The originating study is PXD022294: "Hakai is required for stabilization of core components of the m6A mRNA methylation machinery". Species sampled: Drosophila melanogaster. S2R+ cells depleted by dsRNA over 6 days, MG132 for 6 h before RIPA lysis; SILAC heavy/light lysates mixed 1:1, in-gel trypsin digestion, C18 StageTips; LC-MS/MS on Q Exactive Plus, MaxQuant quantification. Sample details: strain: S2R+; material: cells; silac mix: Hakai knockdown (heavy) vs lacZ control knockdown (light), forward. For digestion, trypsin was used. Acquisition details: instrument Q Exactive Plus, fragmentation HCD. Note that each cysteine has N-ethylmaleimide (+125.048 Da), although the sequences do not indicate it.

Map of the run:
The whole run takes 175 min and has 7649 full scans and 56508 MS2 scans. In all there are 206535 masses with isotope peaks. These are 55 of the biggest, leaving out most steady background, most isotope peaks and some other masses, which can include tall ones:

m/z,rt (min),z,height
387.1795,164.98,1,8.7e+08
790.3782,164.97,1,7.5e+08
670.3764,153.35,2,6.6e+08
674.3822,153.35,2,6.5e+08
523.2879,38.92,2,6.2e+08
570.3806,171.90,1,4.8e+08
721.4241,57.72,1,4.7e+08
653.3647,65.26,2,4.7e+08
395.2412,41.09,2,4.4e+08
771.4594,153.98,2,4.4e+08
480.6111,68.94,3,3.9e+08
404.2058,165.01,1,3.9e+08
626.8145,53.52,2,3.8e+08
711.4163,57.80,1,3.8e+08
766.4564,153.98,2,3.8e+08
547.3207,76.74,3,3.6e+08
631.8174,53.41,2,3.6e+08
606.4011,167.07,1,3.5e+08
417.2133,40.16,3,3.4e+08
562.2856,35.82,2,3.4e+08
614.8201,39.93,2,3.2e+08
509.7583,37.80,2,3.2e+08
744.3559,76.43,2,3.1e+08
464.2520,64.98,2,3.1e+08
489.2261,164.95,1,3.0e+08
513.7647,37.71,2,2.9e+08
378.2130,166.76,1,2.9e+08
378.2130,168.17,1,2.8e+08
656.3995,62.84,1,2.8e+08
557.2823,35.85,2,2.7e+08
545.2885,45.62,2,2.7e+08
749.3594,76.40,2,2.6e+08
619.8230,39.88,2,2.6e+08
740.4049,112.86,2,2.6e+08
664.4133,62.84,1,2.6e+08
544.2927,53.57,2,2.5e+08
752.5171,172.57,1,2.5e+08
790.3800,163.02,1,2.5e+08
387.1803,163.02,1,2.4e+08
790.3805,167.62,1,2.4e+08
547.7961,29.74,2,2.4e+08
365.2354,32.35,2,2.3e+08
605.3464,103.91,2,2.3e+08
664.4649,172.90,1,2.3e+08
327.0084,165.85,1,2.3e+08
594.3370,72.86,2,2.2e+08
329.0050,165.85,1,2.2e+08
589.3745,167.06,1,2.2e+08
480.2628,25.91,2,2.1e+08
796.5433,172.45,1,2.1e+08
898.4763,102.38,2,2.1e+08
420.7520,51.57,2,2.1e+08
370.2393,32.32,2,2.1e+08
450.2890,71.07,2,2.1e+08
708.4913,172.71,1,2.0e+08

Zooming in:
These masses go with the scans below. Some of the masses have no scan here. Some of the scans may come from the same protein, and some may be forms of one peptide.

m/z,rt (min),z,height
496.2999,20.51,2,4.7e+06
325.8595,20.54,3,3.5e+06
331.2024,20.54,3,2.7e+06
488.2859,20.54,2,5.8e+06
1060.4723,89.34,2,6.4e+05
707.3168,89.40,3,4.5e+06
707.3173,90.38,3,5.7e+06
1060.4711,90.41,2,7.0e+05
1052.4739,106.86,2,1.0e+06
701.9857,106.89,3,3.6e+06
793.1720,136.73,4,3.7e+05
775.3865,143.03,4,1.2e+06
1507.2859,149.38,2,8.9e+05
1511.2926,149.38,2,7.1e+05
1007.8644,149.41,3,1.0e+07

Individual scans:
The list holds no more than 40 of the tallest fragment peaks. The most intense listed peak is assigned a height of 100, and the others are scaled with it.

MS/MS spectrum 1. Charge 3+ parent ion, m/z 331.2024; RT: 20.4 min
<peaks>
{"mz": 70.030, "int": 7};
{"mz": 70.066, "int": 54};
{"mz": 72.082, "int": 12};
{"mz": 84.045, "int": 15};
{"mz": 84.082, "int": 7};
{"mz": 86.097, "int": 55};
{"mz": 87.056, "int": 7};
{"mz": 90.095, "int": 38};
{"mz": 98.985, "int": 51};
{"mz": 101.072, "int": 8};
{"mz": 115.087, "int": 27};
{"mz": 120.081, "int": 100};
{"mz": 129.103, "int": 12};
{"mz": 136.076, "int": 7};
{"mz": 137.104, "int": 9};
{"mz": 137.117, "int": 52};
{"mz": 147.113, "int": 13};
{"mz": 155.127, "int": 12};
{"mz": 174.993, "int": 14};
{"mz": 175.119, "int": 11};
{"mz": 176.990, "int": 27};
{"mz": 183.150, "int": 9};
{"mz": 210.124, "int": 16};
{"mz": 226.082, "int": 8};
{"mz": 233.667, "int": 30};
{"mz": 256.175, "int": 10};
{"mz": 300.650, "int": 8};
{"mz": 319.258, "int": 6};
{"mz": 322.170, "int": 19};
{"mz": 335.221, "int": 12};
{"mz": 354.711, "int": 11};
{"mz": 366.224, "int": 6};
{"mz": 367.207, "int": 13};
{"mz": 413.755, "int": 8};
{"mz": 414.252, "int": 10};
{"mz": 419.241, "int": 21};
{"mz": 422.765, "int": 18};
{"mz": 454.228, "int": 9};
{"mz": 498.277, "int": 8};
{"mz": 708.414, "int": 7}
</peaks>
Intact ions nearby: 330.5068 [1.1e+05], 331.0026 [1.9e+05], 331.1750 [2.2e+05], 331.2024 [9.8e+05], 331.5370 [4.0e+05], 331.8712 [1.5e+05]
Hits:
* FK(+8)PLNQTK(+8)	0.99
From: Phenylalanine--tRNA ligase beta subunit (beta-PheRS, Q9VCA5)
Peak assignments: {"immonium P": 70.066, "immonium Q-NH3": 84.045, "immonium L/I": 86.097, "immonium N": 87.056, "immonium Q": 101.072, "immonium F": 120.081, "y1-H2O": 137.117, "y1": 155.127, "y2": 256.175, "y6++": 354.711, "y3-H2O": 366.224, "y3-NH3": 367.207, "y7-NH3++": 414.252, "b7++": 419.241, "y7++": 422.765, "y4": 498.277, "y6": 708.414}

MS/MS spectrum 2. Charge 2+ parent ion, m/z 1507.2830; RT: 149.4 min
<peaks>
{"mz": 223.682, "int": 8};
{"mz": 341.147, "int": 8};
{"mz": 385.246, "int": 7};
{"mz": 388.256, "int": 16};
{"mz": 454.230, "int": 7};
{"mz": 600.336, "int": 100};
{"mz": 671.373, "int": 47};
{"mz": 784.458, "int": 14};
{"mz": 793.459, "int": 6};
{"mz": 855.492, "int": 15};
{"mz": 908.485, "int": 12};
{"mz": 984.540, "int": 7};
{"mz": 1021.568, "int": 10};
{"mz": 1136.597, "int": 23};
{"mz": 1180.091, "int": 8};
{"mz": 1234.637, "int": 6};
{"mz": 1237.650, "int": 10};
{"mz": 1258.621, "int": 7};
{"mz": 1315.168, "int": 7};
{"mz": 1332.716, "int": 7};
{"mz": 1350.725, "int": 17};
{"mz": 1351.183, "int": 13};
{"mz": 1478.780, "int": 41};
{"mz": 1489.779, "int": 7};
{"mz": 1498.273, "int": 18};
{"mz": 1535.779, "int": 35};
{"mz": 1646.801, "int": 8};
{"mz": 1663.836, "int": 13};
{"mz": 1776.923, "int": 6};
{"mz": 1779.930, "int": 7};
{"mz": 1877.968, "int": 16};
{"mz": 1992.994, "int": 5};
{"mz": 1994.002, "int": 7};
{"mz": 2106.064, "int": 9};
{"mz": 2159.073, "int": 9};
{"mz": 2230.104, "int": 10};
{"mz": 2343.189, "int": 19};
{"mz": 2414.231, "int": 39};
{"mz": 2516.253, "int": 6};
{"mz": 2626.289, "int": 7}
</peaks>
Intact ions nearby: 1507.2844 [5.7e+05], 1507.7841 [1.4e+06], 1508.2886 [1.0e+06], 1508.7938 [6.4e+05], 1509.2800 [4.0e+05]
Hits:
* TLVAIGTHDLDTLQGPFSYEALAPDQIK	0.98
From: Phenylalanine--tRNA ligase beta subunit (beta-PheRS, Q9VCA5)
Peak assignments: {"int PDQ": 341.147, "b4": 385.246, "y3": 388.256, "int PDQI": 454.230, "y5": 600.336, "y6": 671.373, "y7": 784.458, "b8": 793.459, "y8": 855.492, "b9": 908.485, "y9": 984.540, "b10": 1021.568, "b11": 1136.597, "y11": 1234.637, "b12": 1237.650, "y23++": 1258.621, "y24++": 1315.168, "b13-H2O": 1332.716, "b13": 1350.725, "b14": 1478.780, "parent-H2O++": 1498.273, "y15-NH3": 1646.801, "y15": 1663.836, "y16": 1776.923, "b17": 1779.930, "y17": 1877.968, "y18": 1992.994, "y18 isotope": 1994.002, "y19": 2106.064, "b20": 2159.073, "b21": 2230.104, "b22": 2343.189, "b23": 2414.231, "y23": 2516.253, "b25": 2626.289}

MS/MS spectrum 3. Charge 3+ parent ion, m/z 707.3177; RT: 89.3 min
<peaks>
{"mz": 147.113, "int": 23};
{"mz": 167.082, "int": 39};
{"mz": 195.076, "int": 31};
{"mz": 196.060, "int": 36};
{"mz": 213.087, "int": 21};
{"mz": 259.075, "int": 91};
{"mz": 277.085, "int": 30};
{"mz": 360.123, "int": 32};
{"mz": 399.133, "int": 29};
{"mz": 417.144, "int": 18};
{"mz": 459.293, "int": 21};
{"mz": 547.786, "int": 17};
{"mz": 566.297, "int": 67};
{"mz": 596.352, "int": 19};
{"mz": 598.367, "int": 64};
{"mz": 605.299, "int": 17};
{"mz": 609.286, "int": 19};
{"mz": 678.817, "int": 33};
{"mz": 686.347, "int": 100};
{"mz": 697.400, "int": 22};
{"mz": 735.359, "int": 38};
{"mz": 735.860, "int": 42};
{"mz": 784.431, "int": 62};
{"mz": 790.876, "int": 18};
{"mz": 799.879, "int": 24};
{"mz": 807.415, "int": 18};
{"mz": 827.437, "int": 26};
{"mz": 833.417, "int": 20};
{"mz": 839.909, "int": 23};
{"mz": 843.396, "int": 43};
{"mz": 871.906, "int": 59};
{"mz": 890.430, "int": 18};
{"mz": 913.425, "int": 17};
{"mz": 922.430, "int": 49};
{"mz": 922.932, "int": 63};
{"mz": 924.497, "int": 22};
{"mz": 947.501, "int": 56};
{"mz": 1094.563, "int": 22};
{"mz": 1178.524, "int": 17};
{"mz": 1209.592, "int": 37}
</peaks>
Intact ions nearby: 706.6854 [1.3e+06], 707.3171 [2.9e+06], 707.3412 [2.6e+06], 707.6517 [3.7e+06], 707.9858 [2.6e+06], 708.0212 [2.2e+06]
Hits:
* EM(ox)TGSELM(ox)DFYSTHAQLK	0.99
From: Phenylalanine--tRNA ligase beta subunit (beta-PheRS, Q9VCA5)
Peak assignments: {"y1": 147.113, "b2-CH4SO": 213.087, "b2-H2O": 259.075, "b2": 277.085, "b3-H2O": 360.123, "b4-H2O": 417.144, "y4": 459.293, "y9++": 547.786, "y5": 596.352, "y10++": 605.299, "y11++": 678.817, "y6": 697.400, "y12++": 735.359, "y12++ isotope": 735.860, "y7": 784.431, "y13-H2O++": 790.876, "y13++": 799.879, "y15-CH4SO++": 839.909, "y14++": 843.396, "y15++": 871.906, "y16-CH4SO++": 890.430, "y16-H2O++": 913.425, "y16++": 922.430, "y16++ isotope": 922.932, "y8": 947.501, "y9": 1094.563, "y10": 1209.592}

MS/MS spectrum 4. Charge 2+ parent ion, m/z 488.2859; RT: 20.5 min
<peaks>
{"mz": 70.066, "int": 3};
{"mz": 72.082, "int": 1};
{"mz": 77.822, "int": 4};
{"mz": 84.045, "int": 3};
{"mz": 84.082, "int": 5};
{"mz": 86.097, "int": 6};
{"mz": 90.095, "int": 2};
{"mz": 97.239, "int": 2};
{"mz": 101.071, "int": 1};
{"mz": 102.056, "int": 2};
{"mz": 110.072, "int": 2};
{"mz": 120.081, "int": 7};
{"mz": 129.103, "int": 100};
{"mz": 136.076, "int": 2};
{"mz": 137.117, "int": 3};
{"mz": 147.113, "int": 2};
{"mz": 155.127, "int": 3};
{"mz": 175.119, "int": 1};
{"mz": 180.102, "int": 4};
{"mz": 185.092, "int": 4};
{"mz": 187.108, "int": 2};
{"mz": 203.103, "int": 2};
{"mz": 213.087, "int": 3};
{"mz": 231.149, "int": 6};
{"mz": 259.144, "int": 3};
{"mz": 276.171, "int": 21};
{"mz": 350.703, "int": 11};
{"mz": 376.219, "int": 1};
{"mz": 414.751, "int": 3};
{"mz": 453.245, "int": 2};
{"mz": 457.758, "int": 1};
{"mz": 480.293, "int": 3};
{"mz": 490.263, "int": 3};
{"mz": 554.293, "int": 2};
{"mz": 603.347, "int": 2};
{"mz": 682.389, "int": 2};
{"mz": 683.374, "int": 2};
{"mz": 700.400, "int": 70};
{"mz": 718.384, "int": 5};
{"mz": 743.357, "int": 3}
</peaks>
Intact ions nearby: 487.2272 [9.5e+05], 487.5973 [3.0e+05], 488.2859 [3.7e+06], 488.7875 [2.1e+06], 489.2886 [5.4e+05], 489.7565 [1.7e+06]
Hits:
* FKPLNQTK	0.99
From: Phenylalanine--tRNA ligase beta subunit (beta-PheRS, Q9VCA5)
Peak assignments: {"immonium P": 70.066, "immonium Q-NH3": 84.045, "immonium K-NH3": 84.082, "immonium L/I": 86.097, "immonium Q": 101.071, "immonium F": 120.081, "y1-H2O": 129.103, "y1": 147.113, "b2-NH3": 259.144, "b2": 276.171, "y6++": 350.703, "y3": 376.219, "y7++": 414.751, "int PLNQ": 453.245, "y4": 490.263, "int PLNQT": 554.293, "y5": 603.347, "y6-H2O": 682.389, "y6-NH3": 683.374, "y6": 700.400}

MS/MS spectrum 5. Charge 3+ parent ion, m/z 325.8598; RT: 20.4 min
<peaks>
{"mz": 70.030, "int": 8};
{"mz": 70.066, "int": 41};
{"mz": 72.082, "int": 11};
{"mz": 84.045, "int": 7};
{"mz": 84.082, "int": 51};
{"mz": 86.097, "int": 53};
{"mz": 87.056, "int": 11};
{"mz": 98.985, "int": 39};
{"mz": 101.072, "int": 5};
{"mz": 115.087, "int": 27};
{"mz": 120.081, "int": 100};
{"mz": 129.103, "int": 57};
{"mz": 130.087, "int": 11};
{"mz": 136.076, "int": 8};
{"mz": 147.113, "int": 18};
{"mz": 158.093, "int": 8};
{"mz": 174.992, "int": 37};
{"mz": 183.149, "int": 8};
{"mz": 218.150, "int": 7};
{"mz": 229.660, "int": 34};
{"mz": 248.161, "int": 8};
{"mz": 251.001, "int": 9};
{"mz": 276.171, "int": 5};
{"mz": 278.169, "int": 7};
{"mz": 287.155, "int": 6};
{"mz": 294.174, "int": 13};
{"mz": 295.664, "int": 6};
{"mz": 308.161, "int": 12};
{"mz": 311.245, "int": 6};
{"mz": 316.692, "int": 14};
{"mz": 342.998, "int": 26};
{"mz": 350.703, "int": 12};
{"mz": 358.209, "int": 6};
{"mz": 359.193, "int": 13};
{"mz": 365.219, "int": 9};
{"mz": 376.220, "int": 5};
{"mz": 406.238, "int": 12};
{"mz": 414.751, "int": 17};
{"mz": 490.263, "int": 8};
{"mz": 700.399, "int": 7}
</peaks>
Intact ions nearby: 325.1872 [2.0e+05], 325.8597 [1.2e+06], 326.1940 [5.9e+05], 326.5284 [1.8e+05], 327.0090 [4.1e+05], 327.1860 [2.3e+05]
The same neutral mass as scan 4, at another charge and at about the same time. Shared peaks include scan 4's b2, y1, y3, y4, y6, y6++ and y7++.
Hits:
* FKPLNQTK	0.99
From: Phenylalanine--tRNA ligase beta subunit (beta-PheRS, Q9VCA5)
Peak assignments: {"immonium P": 70.066, "immonium Q-NH3": 84.045, "immonium K-NH3": 84.082, "immonium L/I": 86.097, "immonium N": 87.056, "immonium Q": 101.072, "immonium F": 120.081, "y1-H2O": 129.103, "y1-NH3": 130.087, "y1": 147.113, "y2": 248.161, "b2": 276.171, "y6++": 350.703, "y3-H2O": 358.209, "y3-NH3": 359.193, "y3": 376.220, "y7-NH3++": 406.238, "y7++": 414.751, "y4": 490.263, "y6": 700.399}

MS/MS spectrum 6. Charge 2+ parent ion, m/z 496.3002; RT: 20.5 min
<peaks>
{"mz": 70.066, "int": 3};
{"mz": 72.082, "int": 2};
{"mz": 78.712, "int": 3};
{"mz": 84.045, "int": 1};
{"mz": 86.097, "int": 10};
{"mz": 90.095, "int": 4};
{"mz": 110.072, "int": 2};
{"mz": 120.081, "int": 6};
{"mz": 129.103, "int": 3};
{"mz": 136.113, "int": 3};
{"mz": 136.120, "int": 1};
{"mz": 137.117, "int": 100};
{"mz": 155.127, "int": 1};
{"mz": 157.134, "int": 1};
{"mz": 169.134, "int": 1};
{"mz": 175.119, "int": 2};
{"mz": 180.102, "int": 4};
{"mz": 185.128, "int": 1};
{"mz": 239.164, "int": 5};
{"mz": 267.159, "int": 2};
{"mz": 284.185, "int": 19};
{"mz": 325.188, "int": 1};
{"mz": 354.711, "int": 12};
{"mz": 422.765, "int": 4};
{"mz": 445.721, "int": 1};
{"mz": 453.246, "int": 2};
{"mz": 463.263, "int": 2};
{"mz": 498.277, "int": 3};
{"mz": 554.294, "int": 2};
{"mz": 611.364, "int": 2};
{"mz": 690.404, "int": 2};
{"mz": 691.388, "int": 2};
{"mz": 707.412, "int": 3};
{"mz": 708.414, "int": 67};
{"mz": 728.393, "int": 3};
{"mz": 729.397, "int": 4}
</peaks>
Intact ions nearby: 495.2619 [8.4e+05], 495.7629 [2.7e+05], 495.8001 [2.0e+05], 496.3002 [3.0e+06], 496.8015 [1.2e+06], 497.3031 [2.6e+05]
Same neutral mass as scan 1, in a different charge state and at about the same time. Recurring here: scan 1's y1, y4, y6, y6++ and y7++.
Hits:
* FK(+8)PLNQTK(+8)	0.99
From: Phenylalanine--tRNA ligase beta subunit (beta-PheRS, Q9VCA5)
Peak assignments: {"immonium P": 70.066, "immonium Q-NH3": 84.045, "immonium L/I": 86.097, "immonium F": 120.081, "y1-H2O": 137.117, "y1": 155.127, "b2-NH3": 267.159, "b2": 284.185, "int PLN": 325.188, "y6++": 354.711, "y7++": 422.765, "int PLNQ": 453.246, "y4": 498.277, "int PLNQT": 554.294, "y5": 611.364, "y6-H2O": 690.404, "y6-NH3": 691.388, "y6": 708.414}

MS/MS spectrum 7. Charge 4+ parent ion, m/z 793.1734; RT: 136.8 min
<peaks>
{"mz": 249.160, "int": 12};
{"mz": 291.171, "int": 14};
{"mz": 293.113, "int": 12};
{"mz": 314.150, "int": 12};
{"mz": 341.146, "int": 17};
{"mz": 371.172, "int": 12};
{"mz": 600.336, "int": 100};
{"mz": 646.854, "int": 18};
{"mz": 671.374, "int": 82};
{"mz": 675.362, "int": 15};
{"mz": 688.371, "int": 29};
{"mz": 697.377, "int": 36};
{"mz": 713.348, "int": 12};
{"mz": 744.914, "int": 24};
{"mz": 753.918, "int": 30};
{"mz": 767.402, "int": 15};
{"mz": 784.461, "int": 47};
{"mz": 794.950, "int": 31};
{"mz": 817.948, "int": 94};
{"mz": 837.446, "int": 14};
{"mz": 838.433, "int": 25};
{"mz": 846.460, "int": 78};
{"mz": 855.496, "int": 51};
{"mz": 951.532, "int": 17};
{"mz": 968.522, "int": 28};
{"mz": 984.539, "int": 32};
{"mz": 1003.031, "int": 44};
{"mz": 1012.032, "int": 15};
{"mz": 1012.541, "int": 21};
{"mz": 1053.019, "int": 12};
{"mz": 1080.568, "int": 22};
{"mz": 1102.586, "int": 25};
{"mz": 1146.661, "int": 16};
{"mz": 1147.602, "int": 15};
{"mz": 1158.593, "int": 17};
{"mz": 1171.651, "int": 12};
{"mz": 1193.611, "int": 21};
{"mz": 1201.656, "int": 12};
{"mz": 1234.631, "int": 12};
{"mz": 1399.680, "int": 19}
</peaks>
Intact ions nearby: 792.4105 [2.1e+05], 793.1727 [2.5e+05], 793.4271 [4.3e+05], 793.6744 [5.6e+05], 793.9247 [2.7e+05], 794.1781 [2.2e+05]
Relative to scan 2, the neutral mass is about 156.11 Da heavier. Recurring here: that scan's y5, y6, y7, y8, y9 and y11.
Hits:
* RTLVAIGTHDLDTLQGPFSYEALAPDQIK	0.90
From: Phenylalanine--tRNA ligase beta subunit (beta-PheRS, Q9VCA5)
Peak assignments: {"int YE": 293.113, "int PDQ": 341.146, "y5": 600.336, "b12++": 646.854, "y6": 671.374, "b13-H2O++": 688.371, "b13++": 697.377, "b14-H2O++": 744.914, "b14++": 753.918, "y7": 784.461, "b15++": 817.948, "b16-H2O++": 837.446, "b16++": 846.460, "y8": 855.496, "b18++": 968.522, "y9": 984.539, "b19-H2O++": 1003.031, "b19++": 1012.032, "b19++ isotope": 1012.541, "y10": 1147.602, "b22++": 1193.611, "y11": 1234.631}

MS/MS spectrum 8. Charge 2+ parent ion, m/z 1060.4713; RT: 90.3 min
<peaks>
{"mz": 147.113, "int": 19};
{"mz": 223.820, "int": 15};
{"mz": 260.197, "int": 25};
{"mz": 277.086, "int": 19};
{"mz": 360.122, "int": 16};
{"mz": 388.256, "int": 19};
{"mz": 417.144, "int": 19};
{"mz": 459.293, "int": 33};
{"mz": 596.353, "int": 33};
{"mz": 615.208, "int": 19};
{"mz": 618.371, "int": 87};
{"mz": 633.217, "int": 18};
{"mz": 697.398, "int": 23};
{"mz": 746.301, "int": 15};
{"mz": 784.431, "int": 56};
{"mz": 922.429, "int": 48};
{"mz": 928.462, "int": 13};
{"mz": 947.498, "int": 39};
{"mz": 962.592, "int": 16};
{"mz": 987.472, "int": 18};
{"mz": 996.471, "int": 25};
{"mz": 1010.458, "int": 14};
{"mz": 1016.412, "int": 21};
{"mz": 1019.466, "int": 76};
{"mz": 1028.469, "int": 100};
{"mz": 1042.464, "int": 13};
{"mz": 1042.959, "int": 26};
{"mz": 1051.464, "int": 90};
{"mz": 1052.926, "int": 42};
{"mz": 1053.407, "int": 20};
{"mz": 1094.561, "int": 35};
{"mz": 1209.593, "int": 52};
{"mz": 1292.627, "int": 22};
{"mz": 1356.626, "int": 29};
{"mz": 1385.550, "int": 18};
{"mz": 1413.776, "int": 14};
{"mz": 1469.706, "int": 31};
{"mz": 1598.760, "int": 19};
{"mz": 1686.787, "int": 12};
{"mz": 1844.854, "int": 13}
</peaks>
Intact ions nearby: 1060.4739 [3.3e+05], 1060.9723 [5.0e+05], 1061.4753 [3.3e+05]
Same neutral mass as scan 3, at another charge. Recurring here: scan 3's y4, y5, y6, y7, y8, y9, y10 and y16++.
Hits:
* EM(ox)TGSELM(ox)DFYSTHAQLK	0.99
From: Phenylalanine--tRNA ligase beta subunit (beta-PheRS, Q9VCA5)
Peak assignments: {"y1": 147.113, "y2": 260.197, "b2": 277.086, "b3-H2O": 360.122, "y3": 388.256, "b4-H2O": 417.144, "y4": 459.293, "y5": 596.353, "b6-H2O": 633.217, "y6": 697.398, "b7-H2O": 746.301, "y7": 784.431, "y16++": 922.429, "y8": 947.498, "parent-CH4SO++": 1028.469, "parent-H2O++": 1051.464, "y9": 1094.561, "y10": 1209.593, "y11-CH4SO": 1292.627, "y11": 1356.626, "y12": 1469.706, "y13": 1598.760}

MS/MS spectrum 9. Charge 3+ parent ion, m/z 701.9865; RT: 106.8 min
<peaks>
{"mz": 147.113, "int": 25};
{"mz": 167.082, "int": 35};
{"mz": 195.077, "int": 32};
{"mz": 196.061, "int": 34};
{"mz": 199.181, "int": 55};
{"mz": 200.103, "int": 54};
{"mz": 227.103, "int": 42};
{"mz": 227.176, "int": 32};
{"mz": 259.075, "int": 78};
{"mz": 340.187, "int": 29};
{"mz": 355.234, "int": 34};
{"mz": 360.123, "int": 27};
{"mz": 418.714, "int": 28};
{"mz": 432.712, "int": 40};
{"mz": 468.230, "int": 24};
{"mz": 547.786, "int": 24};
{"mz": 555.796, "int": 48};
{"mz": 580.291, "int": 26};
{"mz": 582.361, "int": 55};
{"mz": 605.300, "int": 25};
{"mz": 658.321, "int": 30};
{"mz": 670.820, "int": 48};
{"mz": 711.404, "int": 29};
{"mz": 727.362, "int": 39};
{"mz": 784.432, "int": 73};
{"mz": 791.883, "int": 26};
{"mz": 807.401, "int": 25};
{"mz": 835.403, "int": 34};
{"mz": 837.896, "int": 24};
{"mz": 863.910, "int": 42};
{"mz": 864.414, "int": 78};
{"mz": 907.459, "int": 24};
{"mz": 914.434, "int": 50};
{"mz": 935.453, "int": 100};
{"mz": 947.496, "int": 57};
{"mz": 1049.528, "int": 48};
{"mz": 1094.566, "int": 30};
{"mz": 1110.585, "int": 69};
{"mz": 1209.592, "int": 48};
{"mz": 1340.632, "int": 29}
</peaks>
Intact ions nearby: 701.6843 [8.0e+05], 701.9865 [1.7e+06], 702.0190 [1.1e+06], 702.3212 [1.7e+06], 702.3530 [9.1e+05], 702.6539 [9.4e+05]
Against scan 8, the neutral mass is about 15.99 Da lighter. Shared peaks include scan 8's y1, y7, y8, y9 and y10. Shifted by that mass, divided by the ion's charge: that scan's y11 to 1340.632, y16++ to 914.434.
Hits:
* EM(ox)TGSELMDFYSTHAQLK	0.99
From: Phenylalanine--tRNA ligase beta subunit (beta-PheRS, Q9VCA5)
Peak assignments: {"y1": 147.113, "b2-H2O": 259.075, "b3-H2O": 360.123, "y9++": 547.786, "y10++": 605.300, "y11++": 670.820, "y12++": 727.362, "y7": 784.432, "y13++": 791.883, "y14++": 835.403, "y15++": 863.910, "y15++ isotope": 864.414, "y16++": 914.434, "y8": 947.496, "y9": 1094.566, "y10": 1209.592, "y11": 1340.632}

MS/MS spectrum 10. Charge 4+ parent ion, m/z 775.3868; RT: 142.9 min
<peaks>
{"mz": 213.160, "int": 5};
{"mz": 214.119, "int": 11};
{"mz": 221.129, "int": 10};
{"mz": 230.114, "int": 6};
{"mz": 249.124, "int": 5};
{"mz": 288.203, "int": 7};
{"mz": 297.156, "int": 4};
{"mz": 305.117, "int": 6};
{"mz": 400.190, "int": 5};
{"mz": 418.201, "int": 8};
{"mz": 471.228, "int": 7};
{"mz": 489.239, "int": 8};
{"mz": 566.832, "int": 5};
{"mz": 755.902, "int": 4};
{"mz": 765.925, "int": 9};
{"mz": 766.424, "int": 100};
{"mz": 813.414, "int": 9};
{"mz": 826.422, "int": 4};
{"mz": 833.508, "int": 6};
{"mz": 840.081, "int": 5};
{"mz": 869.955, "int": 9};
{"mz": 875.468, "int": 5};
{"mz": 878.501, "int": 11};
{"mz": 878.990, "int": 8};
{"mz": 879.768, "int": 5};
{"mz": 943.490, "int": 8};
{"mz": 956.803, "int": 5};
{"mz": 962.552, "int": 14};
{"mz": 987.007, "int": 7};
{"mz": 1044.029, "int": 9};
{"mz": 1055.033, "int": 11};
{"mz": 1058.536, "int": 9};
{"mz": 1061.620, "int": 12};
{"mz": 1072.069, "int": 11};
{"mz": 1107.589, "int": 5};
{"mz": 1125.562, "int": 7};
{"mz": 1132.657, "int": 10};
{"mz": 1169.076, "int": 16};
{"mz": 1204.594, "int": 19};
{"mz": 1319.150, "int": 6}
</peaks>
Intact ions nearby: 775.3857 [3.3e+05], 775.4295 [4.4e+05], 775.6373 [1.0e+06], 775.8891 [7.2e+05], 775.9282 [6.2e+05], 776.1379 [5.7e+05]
Hits:
* NVTFTQASYNSFIDLQDK(+8)LHQNICR(+10)	0.90
From: Phenylalanine--tRNA ligase beta subunit (beta-PheRS, Q9VCA5)
Peak assignments: {"b2": 214.119, "b3-H2O": 297.156, "y11++": 755.902, "y12++": 813.414, "y13++": 869.955, "y21+++": 879.768, "y14++": 943.490, "y15++": 987.007, "y16++": 1044.029, "y17++": 1125.562, "y18++": 1169.076, "y19++": 1204.594, "y21++": 1319.150}

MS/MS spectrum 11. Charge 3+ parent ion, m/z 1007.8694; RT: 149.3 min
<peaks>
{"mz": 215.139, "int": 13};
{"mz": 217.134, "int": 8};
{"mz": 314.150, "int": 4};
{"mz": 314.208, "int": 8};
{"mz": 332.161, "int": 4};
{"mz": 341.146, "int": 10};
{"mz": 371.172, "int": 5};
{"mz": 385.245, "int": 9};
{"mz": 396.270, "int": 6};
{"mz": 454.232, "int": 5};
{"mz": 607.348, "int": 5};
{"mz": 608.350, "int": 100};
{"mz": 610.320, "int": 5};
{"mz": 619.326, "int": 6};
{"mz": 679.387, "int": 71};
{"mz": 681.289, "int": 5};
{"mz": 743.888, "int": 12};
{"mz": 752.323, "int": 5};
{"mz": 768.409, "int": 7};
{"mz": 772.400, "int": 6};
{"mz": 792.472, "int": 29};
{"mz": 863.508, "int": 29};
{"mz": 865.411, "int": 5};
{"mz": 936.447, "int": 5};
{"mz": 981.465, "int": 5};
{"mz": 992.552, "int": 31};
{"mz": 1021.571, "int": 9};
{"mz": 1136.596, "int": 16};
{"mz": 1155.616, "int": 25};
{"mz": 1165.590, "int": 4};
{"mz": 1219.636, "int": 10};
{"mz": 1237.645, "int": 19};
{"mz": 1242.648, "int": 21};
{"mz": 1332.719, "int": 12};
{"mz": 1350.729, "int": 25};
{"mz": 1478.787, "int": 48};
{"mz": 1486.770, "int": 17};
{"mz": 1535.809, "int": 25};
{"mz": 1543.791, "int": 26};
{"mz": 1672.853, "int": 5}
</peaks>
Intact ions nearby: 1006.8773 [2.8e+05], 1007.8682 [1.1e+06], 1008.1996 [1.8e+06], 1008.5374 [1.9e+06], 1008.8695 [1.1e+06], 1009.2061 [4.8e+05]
Compared with scan 2, this peptide measures about 8.03 Da heavier. Recurring here: that scan's b4, b10, b11, b12, b13 and b14. Shifted by that mass: scan 2's y8 to 863.508, y9 to 992.552, y11 to 1242.648.
Hits:
* TLVAIGTHDLDTLQGPFSYEALAPDQIK(+8)	0.90
From: Phenylalanine--tRNA ligase beta subunit (beta-PheRS, Q9VCA5)
Peak assignments: {"b2": 215.139, "int PFS-H2O": 314.150, "b3": 314.208, "int PFS": 332.161, "int PDQ": 341.146, "b4": 385.245, "y3": 396.270, "int PDQI": 454.232, "y5": 608.350, "b12-H2O++": 610.320, "b12++": 619.326, "y6": 679.387, "y13++": 743.888, "b15++": 768.409, "y14++": 772.400, "y7": 792.472, "y8": 863.508, "y9": 992.552, "b10": 1021.571, "b11": 1136.596, "y10": 1155.616, "b12-H2O": 1219.636, "b12": 1237.645, "y11": 1242.648, "b13-H2O": 1332.719, "b13": 1350.729, "b14": 1478.787, "y13": 1486.770, "b15": 1535.809, "y14": 1543.791}

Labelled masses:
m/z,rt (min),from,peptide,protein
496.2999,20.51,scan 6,FK(+8)PLNQTK(+8),beta-PheRS
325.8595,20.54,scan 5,FKPLNQTK,beta-PheRS
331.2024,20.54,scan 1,FK(+8)PLNQTK(+8),beta-PheRS
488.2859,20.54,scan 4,FKPLNQTK,beta-PheRS
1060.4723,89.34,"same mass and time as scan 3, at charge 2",EM(ox)TGSELM(ox)DFYSTHAQLK,beta-PheRS
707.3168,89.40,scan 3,EM(ox)TGSELM(ox)DFYSTHAQLK,beta-PheRS
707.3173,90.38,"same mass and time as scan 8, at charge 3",EM(ox)TGSELM(ox)DFYSTHAQLK,beta-PheRS
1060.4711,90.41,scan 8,EM(ox)TGSELM(ox)DFYSTHAQLK,beta-PheRS
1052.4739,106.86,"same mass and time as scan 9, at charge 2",EM(ox)TGSELMDFYSTHAQLK,beta-PheRS
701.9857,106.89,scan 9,EM(ox)TGSELMDFYSTHAQLK,beta-PheRS
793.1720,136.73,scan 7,RTLVAIGTHDLDTLQGPFSYEALAPDQIK,beta-PheRS
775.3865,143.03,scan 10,NVTFTQASYNSFIDLQDK(+8)LHQNICR(+10),beta-PheRS
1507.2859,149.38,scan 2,TLVAIGTHDLDTLQGPFSYEALAPDQIK,beta-PheRS
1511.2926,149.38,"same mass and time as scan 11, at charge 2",TLVAIGTHDLDTLQGPFSYEALAPDQIK(+8),beta-PheRS
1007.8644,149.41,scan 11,TLVAIGTHDLDTLQGPFSYEALAPDQIK(+8),beta-PheRS

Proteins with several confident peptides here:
- Scans 1, 2, 3, 4, 5, 6, 7, 8, 9, 10 and 11: 5 peptides of Phenylalanine--tRNA ligase beta subunit (beta-PheRS, Q9VCA5). These scans cover residues 128-152 and 154-208 of its 589 residues.